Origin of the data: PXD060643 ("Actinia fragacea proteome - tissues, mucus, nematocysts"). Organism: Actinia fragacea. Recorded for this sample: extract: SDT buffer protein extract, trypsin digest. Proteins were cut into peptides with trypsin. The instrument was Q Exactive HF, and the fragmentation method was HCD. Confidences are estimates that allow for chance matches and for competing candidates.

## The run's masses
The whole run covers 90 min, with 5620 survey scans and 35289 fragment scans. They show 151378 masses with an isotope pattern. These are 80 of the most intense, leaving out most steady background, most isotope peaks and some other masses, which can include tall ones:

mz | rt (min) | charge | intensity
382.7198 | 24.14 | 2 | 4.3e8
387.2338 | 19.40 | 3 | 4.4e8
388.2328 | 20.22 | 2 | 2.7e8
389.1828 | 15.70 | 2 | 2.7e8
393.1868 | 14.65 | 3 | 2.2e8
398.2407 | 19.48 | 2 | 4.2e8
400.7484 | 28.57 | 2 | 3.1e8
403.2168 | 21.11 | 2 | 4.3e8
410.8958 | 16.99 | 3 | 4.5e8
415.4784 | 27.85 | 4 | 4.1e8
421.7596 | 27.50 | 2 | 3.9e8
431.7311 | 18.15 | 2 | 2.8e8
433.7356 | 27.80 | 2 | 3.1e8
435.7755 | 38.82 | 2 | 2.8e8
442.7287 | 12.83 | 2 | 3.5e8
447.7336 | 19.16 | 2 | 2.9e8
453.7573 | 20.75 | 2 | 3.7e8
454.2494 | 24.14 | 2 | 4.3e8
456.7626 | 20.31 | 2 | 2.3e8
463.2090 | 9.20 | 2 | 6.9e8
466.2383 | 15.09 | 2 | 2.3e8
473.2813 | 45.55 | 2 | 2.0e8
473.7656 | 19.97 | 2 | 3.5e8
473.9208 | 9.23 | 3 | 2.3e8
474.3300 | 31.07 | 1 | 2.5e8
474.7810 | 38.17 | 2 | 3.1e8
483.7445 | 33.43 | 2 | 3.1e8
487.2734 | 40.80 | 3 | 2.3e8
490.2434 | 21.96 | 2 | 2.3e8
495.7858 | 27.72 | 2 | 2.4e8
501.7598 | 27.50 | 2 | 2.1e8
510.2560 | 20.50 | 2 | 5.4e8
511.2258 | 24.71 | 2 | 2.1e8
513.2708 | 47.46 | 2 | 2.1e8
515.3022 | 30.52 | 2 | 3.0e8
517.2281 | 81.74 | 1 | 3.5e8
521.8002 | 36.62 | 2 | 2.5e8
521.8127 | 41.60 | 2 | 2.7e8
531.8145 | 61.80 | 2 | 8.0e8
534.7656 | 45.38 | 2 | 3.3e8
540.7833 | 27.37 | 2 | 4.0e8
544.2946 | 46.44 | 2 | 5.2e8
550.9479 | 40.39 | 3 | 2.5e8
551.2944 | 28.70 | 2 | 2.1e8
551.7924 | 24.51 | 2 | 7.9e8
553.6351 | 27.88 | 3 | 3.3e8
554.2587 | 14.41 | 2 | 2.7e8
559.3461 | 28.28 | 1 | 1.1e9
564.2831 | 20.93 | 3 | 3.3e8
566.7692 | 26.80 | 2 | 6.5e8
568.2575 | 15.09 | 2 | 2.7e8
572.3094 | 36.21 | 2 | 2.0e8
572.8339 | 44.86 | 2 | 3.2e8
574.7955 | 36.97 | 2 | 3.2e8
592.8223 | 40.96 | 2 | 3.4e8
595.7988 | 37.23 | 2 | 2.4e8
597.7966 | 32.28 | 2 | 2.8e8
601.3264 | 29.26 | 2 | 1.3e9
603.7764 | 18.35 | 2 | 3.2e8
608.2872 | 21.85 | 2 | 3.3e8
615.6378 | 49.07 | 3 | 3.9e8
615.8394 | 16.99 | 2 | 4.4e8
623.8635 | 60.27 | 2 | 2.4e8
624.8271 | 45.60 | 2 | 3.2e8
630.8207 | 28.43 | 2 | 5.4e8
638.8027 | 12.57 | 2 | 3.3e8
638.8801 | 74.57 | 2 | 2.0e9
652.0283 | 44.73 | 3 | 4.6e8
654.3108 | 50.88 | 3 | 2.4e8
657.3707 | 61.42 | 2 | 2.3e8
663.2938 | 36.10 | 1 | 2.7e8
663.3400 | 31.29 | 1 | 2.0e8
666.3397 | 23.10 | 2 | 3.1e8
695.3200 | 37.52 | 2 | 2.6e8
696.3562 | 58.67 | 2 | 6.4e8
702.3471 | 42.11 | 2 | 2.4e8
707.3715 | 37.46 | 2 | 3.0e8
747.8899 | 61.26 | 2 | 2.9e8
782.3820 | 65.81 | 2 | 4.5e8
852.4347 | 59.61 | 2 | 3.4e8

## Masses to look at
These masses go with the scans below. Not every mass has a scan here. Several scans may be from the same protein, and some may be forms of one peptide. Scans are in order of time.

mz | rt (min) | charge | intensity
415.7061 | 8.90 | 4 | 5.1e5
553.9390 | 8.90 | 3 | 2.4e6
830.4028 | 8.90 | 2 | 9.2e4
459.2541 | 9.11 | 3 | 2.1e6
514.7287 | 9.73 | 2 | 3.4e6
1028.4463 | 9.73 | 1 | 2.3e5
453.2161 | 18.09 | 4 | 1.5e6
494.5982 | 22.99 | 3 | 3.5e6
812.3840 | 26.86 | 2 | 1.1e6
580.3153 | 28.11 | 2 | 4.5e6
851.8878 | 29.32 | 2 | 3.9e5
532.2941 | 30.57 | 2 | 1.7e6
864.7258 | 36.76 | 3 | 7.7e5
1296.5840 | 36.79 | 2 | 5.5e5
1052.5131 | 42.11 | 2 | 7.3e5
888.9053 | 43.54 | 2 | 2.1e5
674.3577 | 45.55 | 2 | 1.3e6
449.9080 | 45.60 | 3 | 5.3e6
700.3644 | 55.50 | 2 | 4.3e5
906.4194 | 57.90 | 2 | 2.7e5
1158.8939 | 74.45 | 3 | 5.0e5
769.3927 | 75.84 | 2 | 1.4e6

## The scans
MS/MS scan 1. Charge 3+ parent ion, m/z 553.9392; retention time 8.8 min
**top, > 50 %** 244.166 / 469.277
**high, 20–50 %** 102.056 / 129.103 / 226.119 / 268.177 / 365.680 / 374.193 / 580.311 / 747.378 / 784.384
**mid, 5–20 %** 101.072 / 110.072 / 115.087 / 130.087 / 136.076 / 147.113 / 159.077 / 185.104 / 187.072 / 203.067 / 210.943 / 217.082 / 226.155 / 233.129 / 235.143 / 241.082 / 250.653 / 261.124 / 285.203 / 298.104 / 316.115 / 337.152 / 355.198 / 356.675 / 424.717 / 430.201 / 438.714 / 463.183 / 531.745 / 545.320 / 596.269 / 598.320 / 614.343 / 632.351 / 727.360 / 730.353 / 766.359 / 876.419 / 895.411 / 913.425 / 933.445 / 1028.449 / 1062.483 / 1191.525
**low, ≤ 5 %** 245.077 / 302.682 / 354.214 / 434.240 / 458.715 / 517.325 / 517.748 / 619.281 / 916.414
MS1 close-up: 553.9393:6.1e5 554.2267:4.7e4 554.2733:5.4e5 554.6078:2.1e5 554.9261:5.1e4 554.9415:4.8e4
Peak identities: 147.113 y1, 244.166 y2, 469.277 y4, 235.143 y4++, 598.320 y5, 727.360 y6, 784.384 y7, 913.425 y8, 1028.449 y9, 766.359 y13++, 285.203 b2, 545.320 b4, 632.351 b5, 747.378 b6, 374.193 b6++, 876.419 b7, 438.714 b7++, 933.445 b8, 1062.483 b9, 531.745 b9++, 1191.525 b10, 596.269 b10++, 129.103 y1-H2O, 130.087 y1-NH3, 226.155 y2-H2O, 354.214 y3-H2O, 355.198 y3-NH3, 580.311 y5-H2O, 895.411 y8-H2O, 268.177 b2-NH3, 614.343 b5-H2O, 730.353 b6-NH3, 365.680 b6-NH3++, 430.201 b7-NH3++, 916.414 b8-NH3, 458.715 b8-NH3++, 517.325 a4, 159.077 internal-EG-CO, 187.072 internal-EG, 203.067 internal-SD, 217.082 internal-DE-CO, 226.119 internal-PQ, 233.129 internal-PY-CO, 245.077 internal-DE, 261.124 internal-PY, 298.104 internal-EGE-H2O, 316.115 internal-EGE, 463.183 internal-PYSD, 101.072 immonium Q, 102.056 immonium E, 136.076 immonium Y
Likeliest peptide: KRPYSDEGEEPQPK (0.99)
Source protein: Far upstream element-binding protein 3-like isoform X1 (LOC116290080, A0A6P8H924, Actinia tenebrosa)

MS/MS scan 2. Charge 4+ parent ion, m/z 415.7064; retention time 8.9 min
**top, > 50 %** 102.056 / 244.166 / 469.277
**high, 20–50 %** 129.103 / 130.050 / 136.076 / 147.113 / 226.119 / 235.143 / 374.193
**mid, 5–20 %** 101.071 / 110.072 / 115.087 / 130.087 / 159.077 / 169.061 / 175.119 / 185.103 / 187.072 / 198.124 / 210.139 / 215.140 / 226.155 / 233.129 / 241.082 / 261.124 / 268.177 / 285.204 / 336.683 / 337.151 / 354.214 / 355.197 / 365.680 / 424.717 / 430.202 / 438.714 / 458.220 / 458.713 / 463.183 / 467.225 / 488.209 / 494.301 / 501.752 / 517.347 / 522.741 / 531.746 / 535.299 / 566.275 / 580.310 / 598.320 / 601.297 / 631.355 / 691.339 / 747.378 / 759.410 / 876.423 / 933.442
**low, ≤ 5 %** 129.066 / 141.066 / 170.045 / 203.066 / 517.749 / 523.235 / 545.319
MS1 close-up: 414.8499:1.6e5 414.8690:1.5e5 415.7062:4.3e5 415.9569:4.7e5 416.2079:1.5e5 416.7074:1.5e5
Same neutral mass as scan 1, in a different charge state and at about the same time. The peaks in common include scan 1's b7++, b8, b9++, y1, y2, y4, y4++ and y5.
Peak identities: 147.113 y1, 244.166 y2, 469.277 y4, 235.143 y4++, 598.320 y5, 285.204 b2, 545.319 b4, 747.378 b6, 374.193 b6++, 876.423 b7, 438.714 b7++, 933.442 b8, 467.225 b8++, 531.746 b9++, 430.202 b11+++, 129.103 y1-H2O, 130.087 y1-NH3, 226.155 y2-H2O, 354.214 y3-H2O, 355.197 y3-NH3, 580.310 y5-H2O, 268.177 b2-NH3, 365.680 b6-NH3++, 458.220 b8-H2O++, 458.713 b8-NH3++, 522.741 b9-H2O++, 523.235 b9-NH3++, 159.077 internal-EG-CO, 169.061 internal-EG-H2O, 187.072 internal-EG, 198.124 internal-PQ-CO, 203.066 internal-SD, 226.119 internal-PQ, 233.129 internal-PY-CO, 261.124 internal-PY, 463.183 internal-PYSD, 101.071 immonium Q, 102.056 immonium E, 136.076 immonium Y
Likeliest peptide: KRPYSDEGEEPQPK (0.99)
Source protein: Far upstream element-binding protein 3-like isoform X1 (LOC116290080, A0A6P8H924, Actinia tenebrosa)

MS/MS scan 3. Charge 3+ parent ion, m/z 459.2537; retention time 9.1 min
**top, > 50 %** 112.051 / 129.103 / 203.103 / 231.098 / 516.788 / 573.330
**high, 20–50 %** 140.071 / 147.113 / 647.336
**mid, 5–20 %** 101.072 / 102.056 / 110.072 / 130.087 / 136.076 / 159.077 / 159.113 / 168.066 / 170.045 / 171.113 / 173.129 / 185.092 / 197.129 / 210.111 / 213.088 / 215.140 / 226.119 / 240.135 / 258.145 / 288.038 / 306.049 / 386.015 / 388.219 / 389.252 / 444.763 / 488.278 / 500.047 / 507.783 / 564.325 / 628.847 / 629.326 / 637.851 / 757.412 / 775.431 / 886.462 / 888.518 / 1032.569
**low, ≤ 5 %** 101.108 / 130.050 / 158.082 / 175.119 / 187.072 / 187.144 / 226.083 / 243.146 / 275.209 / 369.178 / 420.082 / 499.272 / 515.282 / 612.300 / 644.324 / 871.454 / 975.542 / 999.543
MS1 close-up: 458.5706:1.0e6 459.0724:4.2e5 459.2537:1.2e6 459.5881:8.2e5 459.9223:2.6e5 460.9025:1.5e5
Peak identities: 147.113 y1, 275.209 y2, 389.252 y3, 647.336 y5, 775.431 y6, 388.219 y6++, 888.518 y7, 444.763 y7++, 975.542 y8, 488.278 y8++, 1032.569 y9, 516.788 y9++, 573.330 y10++, 637.851 y11++, 231.098 b2, 129.103 y1-H2O, 130.087 y1-NH3, 629.326 y5-H2O, 507.783 y9-H2O++, 564.325 y10-H2O++, 628.847 y11-H2O++, 213.088 b2-H2O, 203.103 a2, 171.113 internal-IG, 240.135 internal-KE-H2O, 243.146 internal-NK, 258.145 internal-KE, 101.108 immonium K, 102.056 immonium E
Likeliest peptide: TEIGSLKEENKK (0.99)
Source protein: Optineurin-like isoform X1 (LOC116301237, A0A6P8IH05, Actinia tenebrosa)

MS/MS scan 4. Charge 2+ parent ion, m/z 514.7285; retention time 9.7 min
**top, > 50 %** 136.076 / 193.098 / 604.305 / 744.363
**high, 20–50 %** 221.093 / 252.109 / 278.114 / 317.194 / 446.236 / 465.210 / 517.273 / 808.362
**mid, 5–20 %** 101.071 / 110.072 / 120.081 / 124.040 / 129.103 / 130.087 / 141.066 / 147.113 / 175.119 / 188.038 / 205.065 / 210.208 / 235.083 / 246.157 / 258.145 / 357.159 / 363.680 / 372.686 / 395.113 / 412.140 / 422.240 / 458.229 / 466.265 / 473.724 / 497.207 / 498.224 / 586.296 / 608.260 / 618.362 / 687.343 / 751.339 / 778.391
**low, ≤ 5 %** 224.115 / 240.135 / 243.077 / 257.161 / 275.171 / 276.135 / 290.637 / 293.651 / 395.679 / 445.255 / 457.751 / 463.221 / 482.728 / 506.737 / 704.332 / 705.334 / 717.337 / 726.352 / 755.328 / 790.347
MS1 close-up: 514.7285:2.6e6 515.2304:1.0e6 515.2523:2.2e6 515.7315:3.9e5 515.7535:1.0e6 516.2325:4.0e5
Peak identities: 175.119 y1, 246.157 y2, 317.194 y3, 446.236 y4, 517.273 y5, 604.305 y6, 751.339 y7, 808.362 y8, 221.093 b2, 278.114 b3, 586.296 y6-H2O, 293.651 y6-H2O++, 687.343 y7-CH4SO, 744.363 y8-CH4SO, 790.347 y8-H2O, 395.679 y8-H2O++, 193.098 a2, 482.728 precursor-CH4SO++, 205.065 internal-GM[+15.9949], 136.076 immonium Y
Likeliest peptide: GYGM[+15.9949]SAEAAR (0.99)
Source protein: Myophilin-like (LOC116290245, A0A6P8HDH6, Actinia tenebrosa)

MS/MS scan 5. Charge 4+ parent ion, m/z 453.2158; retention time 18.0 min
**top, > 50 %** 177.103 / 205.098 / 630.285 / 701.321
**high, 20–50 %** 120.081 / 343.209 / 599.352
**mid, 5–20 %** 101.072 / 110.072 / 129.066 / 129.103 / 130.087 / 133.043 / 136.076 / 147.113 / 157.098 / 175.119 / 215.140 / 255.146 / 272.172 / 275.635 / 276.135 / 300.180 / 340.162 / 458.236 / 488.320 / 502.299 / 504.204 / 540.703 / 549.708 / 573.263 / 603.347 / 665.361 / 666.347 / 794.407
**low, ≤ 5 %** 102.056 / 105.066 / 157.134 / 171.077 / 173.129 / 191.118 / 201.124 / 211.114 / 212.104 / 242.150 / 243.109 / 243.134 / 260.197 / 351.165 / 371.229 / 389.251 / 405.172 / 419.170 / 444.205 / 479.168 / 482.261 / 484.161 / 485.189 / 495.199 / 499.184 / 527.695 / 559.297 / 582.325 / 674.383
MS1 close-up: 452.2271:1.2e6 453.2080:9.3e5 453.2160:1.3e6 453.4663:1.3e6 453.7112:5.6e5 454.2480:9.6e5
Peak identities: 147.113 y1, 260.197 y2, 502.299 y4, 599.352 y5, 300.180 y5++, 201.124 b2, 419.170 b7++, 499.184 b8++, 549.708 b9++, 129.103 y1-H2O, 130.087 y1-NH3, 371.229 y3-NH3, 582.325 y5-NH3, 540.703 b9-H2O++, 173.129 a2, 101.072 immonium Q, 110.072 immonium H, 133.043 immonium C(cam)
Likeliest peptide: LSC[+57.0215]HDSHC[+57.0215]TLPNQIK (0.90)
Source protein: Uncharacterized protein LOC116287609 (LOC116287609, A0A6P8HCB1, Actinia tenebrosa)

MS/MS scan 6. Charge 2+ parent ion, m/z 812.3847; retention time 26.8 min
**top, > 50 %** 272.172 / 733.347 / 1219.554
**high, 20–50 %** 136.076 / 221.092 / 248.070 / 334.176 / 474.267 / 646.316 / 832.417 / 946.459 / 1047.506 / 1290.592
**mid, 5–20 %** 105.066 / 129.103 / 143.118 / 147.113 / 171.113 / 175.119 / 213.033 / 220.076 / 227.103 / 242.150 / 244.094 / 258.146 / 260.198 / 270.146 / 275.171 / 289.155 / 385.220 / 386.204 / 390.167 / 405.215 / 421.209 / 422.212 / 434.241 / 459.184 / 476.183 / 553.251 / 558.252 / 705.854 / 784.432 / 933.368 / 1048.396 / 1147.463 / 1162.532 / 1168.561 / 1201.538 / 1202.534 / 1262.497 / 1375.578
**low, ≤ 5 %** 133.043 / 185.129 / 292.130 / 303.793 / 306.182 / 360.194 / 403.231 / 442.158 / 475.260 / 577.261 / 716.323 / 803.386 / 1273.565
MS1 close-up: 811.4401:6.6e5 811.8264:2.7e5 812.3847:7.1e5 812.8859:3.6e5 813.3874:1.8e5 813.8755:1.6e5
Peak identities: 147.113 y1, 275.171 y2, 403.231 y3, 474.267 y4, 646.316 y6, 733.347 y7, 832.417 y8, 946.459 y9, 1047.506 y10, 1162.532 y11, 1219.554 y12, 1290.592 y13, 221.092 b2, 334.176 b3, 405.215 b4, 577.261 b6, 129.103 y1-H2O, 258.146 y2-NH3, 385.220 y3-H2O, 386.204 y3-NH3, 716.323 y7-NH3, 1201.538 y12-H2O, 1202.534 y12-NH3, 1273.565 y13-NH3, 306.182 a3, 803.386 precursor-H2O++, 143.118 internal-GI-CO, 171.113 internal-GI, 185.129 internal-IA, 242.150 internal-GIA, 244.094 internal-AGD, 136.076 immonium Y
Likeliest peptide: YGIAGDTNVSGDAQQK (0.99)
Source protein: Fructose-1,6-bisphosphatase isozyme 2 (LOC116299279, A0A6P8I5E0, Actinia tenebrosa)

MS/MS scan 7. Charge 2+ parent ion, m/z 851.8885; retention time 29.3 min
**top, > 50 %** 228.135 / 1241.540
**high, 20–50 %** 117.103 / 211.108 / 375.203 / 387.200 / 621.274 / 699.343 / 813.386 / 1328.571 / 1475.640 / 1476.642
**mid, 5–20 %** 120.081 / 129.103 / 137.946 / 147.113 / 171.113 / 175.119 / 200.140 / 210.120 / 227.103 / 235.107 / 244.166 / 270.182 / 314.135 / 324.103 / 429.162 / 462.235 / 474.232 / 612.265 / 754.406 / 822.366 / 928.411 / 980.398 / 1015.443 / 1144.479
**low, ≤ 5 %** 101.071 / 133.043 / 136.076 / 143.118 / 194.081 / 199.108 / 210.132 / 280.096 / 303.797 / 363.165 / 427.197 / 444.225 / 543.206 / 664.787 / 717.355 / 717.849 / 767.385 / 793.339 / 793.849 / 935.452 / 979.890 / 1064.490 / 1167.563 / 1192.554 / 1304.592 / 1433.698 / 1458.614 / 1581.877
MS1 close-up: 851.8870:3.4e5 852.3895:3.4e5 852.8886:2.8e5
Peak identities: 175.119 y1, 387.200 y3, 474.232 y4, 699.343 y6, 813.386 y7, 928.411 y8, 1015.443 y9, 1144.479 y10, 1241.540 y11, 621.274 y11++, 1328.571 y12, 664.787 y12++, 1475.640 y13, 228.135 b2, 375.203 b3, 462.235 b4, 612.265 y11-H2O++, 1458.614 y13-NH3, 211.108 b2-NH3, 444.225 b4-H2O, 200.140 a2, 199.108 internal-PE-CO, 227.103 internal-PE, 235.107 internal-FS, 314.135 internal-SPE, 363.165 internal-QFS, 427.197 internal-NPQS, 429.162 internal-PESD, 543.206 internal-PESDN, 101.071 immonium Q, 120.081 immonium F, 1476.642 y13 M+1
Likeliest peptide: VQFSPESDNPQSPDR (0.99)
Source protein: Far upstream element-binding protein 3-like isoform X1 (LOC116290080, A0A6P8H924, Actinia tenebrosa)

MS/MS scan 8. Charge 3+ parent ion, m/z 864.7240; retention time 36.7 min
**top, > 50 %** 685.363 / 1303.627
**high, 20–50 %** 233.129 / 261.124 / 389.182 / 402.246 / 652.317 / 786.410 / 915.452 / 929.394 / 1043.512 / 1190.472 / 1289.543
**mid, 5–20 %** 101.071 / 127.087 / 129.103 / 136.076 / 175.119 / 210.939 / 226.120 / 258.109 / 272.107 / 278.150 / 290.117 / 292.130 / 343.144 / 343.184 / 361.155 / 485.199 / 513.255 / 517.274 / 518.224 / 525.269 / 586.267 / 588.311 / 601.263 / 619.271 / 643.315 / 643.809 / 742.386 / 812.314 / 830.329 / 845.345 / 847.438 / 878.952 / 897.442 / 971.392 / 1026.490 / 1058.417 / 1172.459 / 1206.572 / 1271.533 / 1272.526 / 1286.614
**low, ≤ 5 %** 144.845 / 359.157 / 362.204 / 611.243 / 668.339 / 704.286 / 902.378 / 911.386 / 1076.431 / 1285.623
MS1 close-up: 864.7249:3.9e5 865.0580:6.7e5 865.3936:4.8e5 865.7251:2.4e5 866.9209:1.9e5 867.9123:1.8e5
Peak identities: 175.119 y1, 402.246 y3, 517.274 y4, 588.311 y5, 685.363 y6, 343.184 y6++, 786.410 y7, 915.452 y8, 1043.512 y9, 1206.572 y10, 1303.627 y11, 652.317 y11++, 290.117 b3, 361.155 b4, 586.267 b6, 845.345 b9, 1076.431 b12, 1190.472 b13, 1289.543 b14, 668.339 y6-NH3, 897.442 y8-H2O, 1026.490 y9-NH3, 513.255 y9-H2O++, 1285.623 y11-H2O, 643.315 y11-H2O++, 643.809 y11-NH3++, 272.107 b3-H2O, 343.144 b4-H2O, 971.392 b11-H2O, 1058.417 b12-H2O, 1172.459 b13-H2O, 1271.533 b14-H2O, 1272.526 b14-NH3, 226.120 internal-PQ, 233.129 internal-PY-CO, 258.109 internal-QE, 261.124 internal-PY, 292.130 internal-YQ, 359.157 internal-QET, 389.182 internal-PYQ, 485.199 internal-PQGSD, 518.224 internal-PYQE, 619.271 internal-PYQET, 101.071 immonium Q, 136.076 immonium Y
Likeliest peptide: MGTAPQGSDGSSNVPYQETPADQVR (0.99)
Source protein: Far upstream element-binding protein 3-like isoform X1 (LOC116290080, A0A6P8H924, Actinia tenebrosa)

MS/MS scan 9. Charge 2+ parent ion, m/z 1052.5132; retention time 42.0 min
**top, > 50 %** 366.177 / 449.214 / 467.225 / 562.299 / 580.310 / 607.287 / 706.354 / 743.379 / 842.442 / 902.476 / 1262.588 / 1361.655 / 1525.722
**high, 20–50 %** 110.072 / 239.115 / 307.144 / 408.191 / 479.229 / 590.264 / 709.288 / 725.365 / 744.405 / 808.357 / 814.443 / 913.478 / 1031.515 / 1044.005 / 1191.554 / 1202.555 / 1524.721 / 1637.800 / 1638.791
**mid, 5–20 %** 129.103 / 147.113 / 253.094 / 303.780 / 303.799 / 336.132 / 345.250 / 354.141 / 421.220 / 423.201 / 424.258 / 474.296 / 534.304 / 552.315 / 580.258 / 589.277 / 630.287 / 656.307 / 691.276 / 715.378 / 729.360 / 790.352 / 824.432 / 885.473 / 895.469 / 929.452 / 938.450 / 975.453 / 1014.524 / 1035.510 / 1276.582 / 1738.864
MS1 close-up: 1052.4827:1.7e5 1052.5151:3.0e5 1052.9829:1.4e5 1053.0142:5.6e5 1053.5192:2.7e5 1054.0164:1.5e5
Peak identities: none
Likeliest peptide: not identified

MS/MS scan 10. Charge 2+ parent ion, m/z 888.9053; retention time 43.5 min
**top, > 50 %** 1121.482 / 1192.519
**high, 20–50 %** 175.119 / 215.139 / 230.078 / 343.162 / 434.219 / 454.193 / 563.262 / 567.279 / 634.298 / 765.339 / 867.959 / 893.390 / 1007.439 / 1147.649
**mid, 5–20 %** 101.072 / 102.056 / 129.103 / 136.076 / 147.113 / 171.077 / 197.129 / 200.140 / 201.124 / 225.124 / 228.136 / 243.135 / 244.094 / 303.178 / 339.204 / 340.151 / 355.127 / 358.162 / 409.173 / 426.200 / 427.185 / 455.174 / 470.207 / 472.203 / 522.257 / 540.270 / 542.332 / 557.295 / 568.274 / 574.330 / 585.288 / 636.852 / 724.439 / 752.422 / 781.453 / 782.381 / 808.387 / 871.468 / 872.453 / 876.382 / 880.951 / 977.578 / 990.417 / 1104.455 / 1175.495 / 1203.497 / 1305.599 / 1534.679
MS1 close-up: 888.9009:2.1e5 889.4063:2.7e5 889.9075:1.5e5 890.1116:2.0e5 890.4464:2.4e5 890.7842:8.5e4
Peak identities: 175.119 y1, 303.178 y2, 434.219 y3, 563.262 y4, 634.298 y5, 765.339 y6, 893.390 y7, 1007.439 y8, 1121.482 y9, 1192.519 y10, 1305.599 y11, 1534.679 y13, 243.135 b2, 358.162 b3, 472.203 b4, 585.288 b5, 990.417 y8-NH3, 1104.455 y9-NH3, 1175.495 y10-NH3, 225.124 b2-H2O, 340.151 b3-H2O, 454.193 b4-H2O, 455.174 b4-NH3, 567.279 b5-H2O, 102.056 a1, 215.139 a2, 557.295 a5, 200.140 internal-NL-CO, 228.136 internal-NL, 230.078 internal-DN, 343.162 internal-LDN, 101.072 immonium Q
Likeliest peptide: ELDNLANNQMAEMQR (0.99)
Source protein: Optineurin-like isoform X1 (LOC116301237, A0A6P8IH05, Actinia tenebrosa)

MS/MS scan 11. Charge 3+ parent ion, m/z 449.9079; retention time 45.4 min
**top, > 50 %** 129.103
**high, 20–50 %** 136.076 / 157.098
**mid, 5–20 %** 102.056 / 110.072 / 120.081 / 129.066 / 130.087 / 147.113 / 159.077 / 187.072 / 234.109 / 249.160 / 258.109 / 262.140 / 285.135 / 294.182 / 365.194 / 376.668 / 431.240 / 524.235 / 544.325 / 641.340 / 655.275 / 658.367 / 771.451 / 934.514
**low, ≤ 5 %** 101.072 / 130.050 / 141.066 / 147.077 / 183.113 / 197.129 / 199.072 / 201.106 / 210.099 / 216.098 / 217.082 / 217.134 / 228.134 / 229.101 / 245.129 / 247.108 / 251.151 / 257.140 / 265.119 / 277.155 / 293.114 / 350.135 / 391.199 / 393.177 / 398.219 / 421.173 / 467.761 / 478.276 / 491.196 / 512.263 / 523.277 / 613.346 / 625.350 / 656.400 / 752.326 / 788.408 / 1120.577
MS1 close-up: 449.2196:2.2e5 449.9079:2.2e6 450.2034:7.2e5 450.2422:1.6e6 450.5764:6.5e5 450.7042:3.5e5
Peak identities: 147.113 y1, 294.182 y2, 431.240 y3, 544.325 y4, 658.367 y5, 771.451 y6, 934.514 y7, 467.761 y7++, 1120.577 y9, 157.098 b2, 228.134 b3, 130.087 y1-NH3, 277.155 y2-NH3, 641.340 y5-NH3, 523.277 y8-H2O++, 129.103 a2, 101.072 internal-AG-CO, 129.066 internal-AG, 159.077 internal-GE-CO, 187.072 internal-GE, 251.151 internal-LH, 257.140 internal-HF-CO, 258.109 internal-AGE, 265.119 internal-EY-CO, 285.135 internal-HF, 293.114 internal-EY, 350.135 internal-GEY, 365.194 internal-NLH, 391.199 internal-YLN, 398.219 internal-LHF, 421.173 internal-AGEY, 478.276 internal-LNLH, 512.263 internal-NLHF, 102.056 immonium E, 110.072 immonium H, 120.081 immonium F, 136.076 immonium Y
Likeliest peptide: GVAGEYLNLHFK (0.99)
Source protein: Uncharacterized protein LOC116287609 (LOC116287609, A0A6P8HCB1, Actinia tenebrosa)

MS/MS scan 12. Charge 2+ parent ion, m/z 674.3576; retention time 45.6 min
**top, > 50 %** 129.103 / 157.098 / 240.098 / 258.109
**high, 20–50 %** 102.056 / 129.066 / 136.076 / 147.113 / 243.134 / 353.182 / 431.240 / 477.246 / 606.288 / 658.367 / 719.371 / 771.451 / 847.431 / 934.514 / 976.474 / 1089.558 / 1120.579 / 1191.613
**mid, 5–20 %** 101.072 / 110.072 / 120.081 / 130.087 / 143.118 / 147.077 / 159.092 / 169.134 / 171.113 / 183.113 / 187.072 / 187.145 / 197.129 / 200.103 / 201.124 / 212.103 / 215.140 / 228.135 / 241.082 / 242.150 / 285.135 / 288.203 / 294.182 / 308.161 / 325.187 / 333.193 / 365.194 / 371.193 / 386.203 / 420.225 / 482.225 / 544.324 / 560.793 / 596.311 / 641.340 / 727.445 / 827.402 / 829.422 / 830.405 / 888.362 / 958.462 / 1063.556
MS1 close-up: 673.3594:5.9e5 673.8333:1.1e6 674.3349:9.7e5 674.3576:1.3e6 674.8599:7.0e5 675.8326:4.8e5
Same neutral mass as scan 11, at another charge and at about the same time. The peaks in common include that scan's y1, y2, y3, y4, y5, y6, y7 and y9.
Peak identities: 147.113 y1, 294.182 y2, 431.240 y3, 544.324 y4, 658.367 y5, 771.451 y6, 934.514 y7, 1063.556 y8, 1120.579 y9, 560.793 y9++, 1191.613 y10, 596.311 y10++, 157.098 b2, 228.135 b3, 130.087 y1-NH3, 641.340 y5-NH3, 129.103 a2, 365.194 internal-NLH, 102.056 immonium E, 110.072 immonium H, 120.081 immonium F, 136.076 immonium Y
Likeliest peptide: GVAGEYLNLHFK (0.99)
Source protein: Uncharacterized protein LOC116287609 (LOC116287609, A0A6P8HCB1, Actinia tenebrosa)
Looks chimeric with: EQLEQLEGSWK, charge 2, m/z 673.84; its peaks: 258.109 b2, 333.193 y2, 371.193 b3, 420.225 y3, 477.246 y4, 606.288 y5, 719.371 y6, 847.431 y7, 976.474 y8, 1089.558 y9

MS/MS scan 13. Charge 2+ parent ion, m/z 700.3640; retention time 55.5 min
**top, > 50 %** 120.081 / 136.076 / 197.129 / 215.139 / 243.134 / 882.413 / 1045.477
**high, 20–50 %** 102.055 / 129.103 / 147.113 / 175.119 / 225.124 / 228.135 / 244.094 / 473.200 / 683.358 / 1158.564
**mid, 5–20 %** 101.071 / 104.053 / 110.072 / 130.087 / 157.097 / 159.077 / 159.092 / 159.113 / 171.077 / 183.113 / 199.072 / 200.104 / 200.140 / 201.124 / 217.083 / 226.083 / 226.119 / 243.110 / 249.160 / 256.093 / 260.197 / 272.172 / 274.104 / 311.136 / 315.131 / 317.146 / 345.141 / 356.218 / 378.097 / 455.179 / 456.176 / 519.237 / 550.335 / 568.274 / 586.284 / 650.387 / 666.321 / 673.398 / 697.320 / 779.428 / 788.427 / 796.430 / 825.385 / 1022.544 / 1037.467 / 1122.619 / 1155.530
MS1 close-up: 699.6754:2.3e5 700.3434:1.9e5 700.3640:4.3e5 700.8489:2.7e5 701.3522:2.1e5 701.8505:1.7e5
Peak identities: 159.077 b2, 274.104 b3, 345.141 b4, 473.200 b5, 586.284 b6, 256.093 b3-H2O, 456.176 b5-NH3, 568.274 b6-H2O, 697.320 b7-NH3, 317.146 a4, 101.071 immonium Q
Likeliest peptide: GTDAQIQQAQNLI (0.90)
Source protein: Far upstream element-binding protein 3-like isoform X1 (LOC116290080, A0A6P8H924, Actinia tenebrosa)

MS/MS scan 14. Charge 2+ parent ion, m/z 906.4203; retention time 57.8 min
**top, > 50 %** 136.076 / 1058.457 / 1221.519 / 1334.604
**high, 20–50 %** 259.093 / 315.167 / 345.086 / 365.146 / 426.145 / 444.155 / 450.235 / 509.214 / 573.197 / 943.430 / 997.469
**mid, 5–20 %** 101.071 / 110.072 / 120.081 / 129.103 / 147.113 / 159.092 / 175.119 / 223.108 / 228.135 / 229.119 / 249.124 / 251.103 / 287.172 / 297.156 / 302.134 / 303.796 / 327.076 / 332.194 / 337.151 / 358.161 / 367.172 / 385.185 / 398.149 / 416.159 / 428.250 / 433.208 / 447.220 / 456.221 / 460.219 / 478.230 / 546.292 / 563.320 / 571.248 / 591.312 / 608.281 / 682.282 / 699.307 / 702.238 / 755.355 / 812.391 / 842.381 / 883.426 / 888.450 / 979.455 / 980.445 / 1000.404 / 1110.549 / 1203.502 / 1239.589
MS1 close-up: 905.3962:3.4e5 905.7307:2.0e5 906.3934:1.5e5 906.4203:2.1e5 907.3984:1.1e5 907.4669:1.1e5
Peak identities: 175.119 y1, 509.214 y4, 608.281 y5, 755.355 y6, 842.381 y7, 943.430 y8, 1058.457 y9, 1221.519 y10, 1334.604 y11, 478.230 b5, 591.312 b6, 1203.502 y10-H2O, 460.219 b5-H2O, 450.235 a5, 563.320 a6, 315.167 internal-TGGV, 120.081 immonium F, 136.076 immonium Y
Likeliest peptide: YTGGVLYDTSFVSC[+57.0215]SR (0.99)
Source protein: Uncharacterized protein LOC116287609 (LOC116287609, A0A6P8HCB1, Actinia tenebrosa)

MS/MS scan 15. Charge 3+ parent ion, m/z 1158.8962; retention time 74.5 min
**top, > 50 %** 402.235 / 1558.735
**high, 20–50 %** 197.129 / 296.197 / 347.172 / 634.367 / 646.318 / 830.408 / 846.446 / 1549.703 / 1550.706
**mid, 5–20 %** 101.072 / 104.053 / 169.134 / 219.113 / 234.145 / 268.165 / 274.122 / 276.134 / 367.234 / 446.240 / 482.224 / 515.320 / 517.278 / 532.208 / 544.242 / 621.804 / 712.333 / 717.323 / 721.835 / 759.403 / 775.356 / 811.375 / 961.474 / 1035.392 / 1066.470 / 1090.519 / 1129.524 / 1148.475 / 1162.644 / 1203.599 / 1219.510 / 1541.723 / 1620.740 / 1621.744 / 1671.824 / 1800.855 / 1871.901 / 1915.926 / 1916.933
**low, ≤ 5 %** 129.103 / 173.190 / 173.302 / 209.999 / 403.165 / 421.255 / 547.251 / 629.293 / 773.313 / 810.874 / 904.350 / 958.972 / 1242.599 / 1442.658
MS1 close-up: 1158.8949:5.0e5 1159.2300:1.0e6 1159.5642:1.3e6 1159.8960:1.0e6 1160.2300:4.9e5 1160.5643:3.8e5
Peak identities: 234.145 y2, 402.235 y4, 515.320 y5, 1066.470 y9, 1549.703 y14, 775.356 y14++, 1620.740 y15, 810.874 y15++, 1915.926 y18, 274.122 b2, 403.165 b3, 532.208 b4, 717.323 b6, 830.408 b7, 1129.524 b10, 1242.599 b11, 621.804 b11++, 129.103 y1-H2O, 1800.855 y17-H2O, 1442.658 b13-H2O, 721.835 b13-H2O++, 1541.723 b14-H2O, 268.165 internal-VAP, 296.197 internal-VPV, 367.234 internal-PVVA, 544.242 internal-PDSLM, 104.053 immonium M, 811.375 y15++ M+1, 1550.706 y14 M+1, 1621.744 y15 M+1, 1916.933 y18 M+1
Likeliest peptide: IC[+57.0215]EEGKIPDSLMSVPVVAPGETVC[+57.0215]EMMIPASK (0.90)
Source protein: Far upstream element-binding protein 3-like isoform X1 (LOC116290080, A0A6P8H924, Actinia tenebrosa)

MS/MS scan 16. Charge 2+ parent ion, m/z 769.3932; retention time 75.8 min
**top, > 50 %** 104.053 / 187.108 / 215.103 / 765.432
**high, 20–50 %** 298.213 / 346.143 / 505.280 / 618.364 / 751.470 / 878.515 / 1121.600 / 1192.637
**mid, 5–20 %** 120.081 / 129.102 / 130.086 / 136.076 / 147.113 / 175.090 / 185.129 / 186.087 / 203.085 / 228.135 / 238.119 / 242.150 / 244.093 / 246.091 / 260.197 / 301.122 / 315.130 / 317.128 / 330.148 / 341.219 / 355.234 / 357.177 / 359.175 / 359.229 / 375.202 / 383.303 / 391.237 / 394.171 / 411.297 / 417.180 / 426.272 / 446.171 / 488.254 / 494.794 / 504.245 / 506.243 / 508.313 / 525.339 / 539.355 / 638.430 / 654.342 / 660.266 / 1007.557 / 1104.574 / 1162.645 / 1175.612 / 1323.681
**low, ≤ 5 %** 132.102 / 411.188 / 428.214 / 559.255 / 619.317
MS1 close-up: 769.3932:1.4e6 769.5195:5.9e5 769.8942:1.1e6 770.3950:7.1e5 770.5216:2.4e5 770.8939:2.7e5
Peak identities: 147.113 y1, 260.197 y2, 391.237 y3, 505.280 y4, 618.364 y5, 765.432 y6, 878.515 y7, 1007.557 y8, 1121.600 y9, 1192.637 y10, 1323.681 y11, 215.103 b2, 346.143 b3, 417.180 b4, 660.266 b6, 129.102 y1-H2O, 130.086 y1-NH3, 488.254 y4-NH3, 1104.574 y9-NH3, 1175.612 y10-NH3, 187.108 a2, 175.090 internal-MA-CO, 186.087 internal-AN, 203.085 internal-MA, 228.135 internal-IN, 244.093 internal-NE, 246.091 internal-NM, 315.130 internal-ANE, 317.128 internal-MAN, 357.177 internal-NEL, 359.175 internal-INM, 375.202 internal-FIN, 428.214 internal-ANEL, 446.171 internal-MANE, 504.245 internal-NELF, 506.243 internal-FINM, 104.053 immonium M, 120.081 immonium F
Likeliest peptide: DVMANELFINMLK (0.99)
Source protein: Fructose-1,6-bisphosphatase isozyme 2 (LOC116299279, A0A6P8I5E0, Actinia tenebrosa)

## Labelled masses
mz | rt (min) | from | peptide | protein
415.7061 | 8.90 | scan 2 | KRPYSDEGEEPQPK | Far upstream element-binding protein 3-like isoform X1 (A0A6P8H924)
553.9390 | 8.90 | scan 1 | KRPYSDEGEEPQPK | Far upstream element-binding protein 3-like isoform X1 (A0A6P8H924)
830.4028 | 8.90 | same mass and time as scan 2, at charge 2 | KRPYSDEGEEPQPK | Far upstream element-binding protein 3-like isoform X1 (A0A6P8H924)
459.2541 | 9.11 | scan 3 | TEIGSLKEENKK | Optineurin-like isoform X1 (A0A6P8IH05)
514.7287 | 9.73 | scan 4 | GYGM[+15.9949]SAEAAR | Myophilin-like (A0A6P8HDH6)
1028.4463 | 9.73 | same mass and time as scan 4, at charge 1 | GYGM[+15.9949]SAEAAR | Myophilin-like (A0A6P8HDH6)
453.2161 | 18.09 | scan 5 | LSC[+57.0215]HDSHC[+57.0215]TLPNQIK | Uncharacterized protein LOC116287609 (A0A6P8HCB1)
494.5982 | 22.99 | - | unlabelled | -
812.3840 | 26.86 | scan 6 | YGIAGDTNVSGDAQQK | Fructose-1,6-bisphosphatase isozyme 2 (A0A6P8I5E0)
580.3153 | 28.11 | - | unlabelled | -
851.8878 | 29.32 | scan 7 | VQFSPESDNPQSPDR | Far upstream element-binding protein 3-like isoform X1 (A0A6P8H924)
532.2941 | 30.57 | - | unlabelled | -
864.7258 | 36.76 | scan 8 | MGTAPQGSDGSSNVPYQETPADQVR | Far upstream element-binding protein 3-like isoform X1 (A0A6P8H924)
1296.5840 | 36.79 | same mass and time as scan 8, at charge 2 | MGTAPQGSDGSSNVPYQETPADQVR | Far upstream element-binding protein 3-like isoform X1 (A0A6P8H924)
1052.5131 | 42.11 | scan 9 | unlabelled | -
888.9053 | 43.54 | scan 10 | ELDNLANNQMAEMQR | Optineurin-like isoform X1 (A0A6P8IH05)
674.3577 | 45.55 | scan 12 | GVAGEYLNLHFK | Uncharacterized protein LOC116287609 (A0A6P8HCB1)
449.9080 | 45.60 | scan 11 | GVAGEYLNLHFK | Uncharacterized protein LOC116287609 (A0A6P8HCB1)
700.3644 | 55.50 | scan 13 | GTDAQIQQAQNLI | Far upstream element-binding protein 3-like isoform X1 (A0A6P8H924)
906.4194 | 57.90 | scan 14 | YTGGVLYDTSFVSC[+57.0215]SR | Uncharacterized protein LOC116287609 (A0A6P8HCB1)
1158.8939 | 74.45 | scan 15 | IC[+57.0215]EEGKIPDSLMSVPVVAPGETVC[+57.0215]EMMIPASK | Far upstream element-binding protein 3-like isoform X1 (A0A6P8H924)
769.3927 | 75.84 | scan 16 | DVMANELFINMLK | Fructose-1,6-bisphosphatase isozyme 2 (A0A6P8I5E0)

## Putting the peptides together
- Scans 1, 2, 7, 8, 13 and 15: 5 peptides of Far upstream element-binding protein 3-like isoform X1 (LOC116290080, A0A6P8H924, Actinia tenebrosa). These scans cover residues 37-75, 182-213, 335-349 and 445-457 of its 663 residues.
- Scans 3 and 10: 2 peptides of Optineurin-like isoform X1 (LOC116301237, A0A6P8IH05, Actinia tenebrosa). These scans cover residues 585-596 and 733-747 of its 873 residues.
- Scans 5, 11, 12 and 14: 3 peptides of Uncharacterized protein LOC116287609 (LOC116287609, A0A6P8HCB1, Actinia tenebrosa). These scans cover residues 249-264, 602-613 and 638-652 of its 687 residues.
- Scans 6 and 16: 2 peptides of Fructose-1,6-bisphosphatase isozyme 2 (LOC116299279, A0A6P8I5E0, Actinia tenebrosa). These scans cover residues 54-69 and 71-83 of its 338 residues.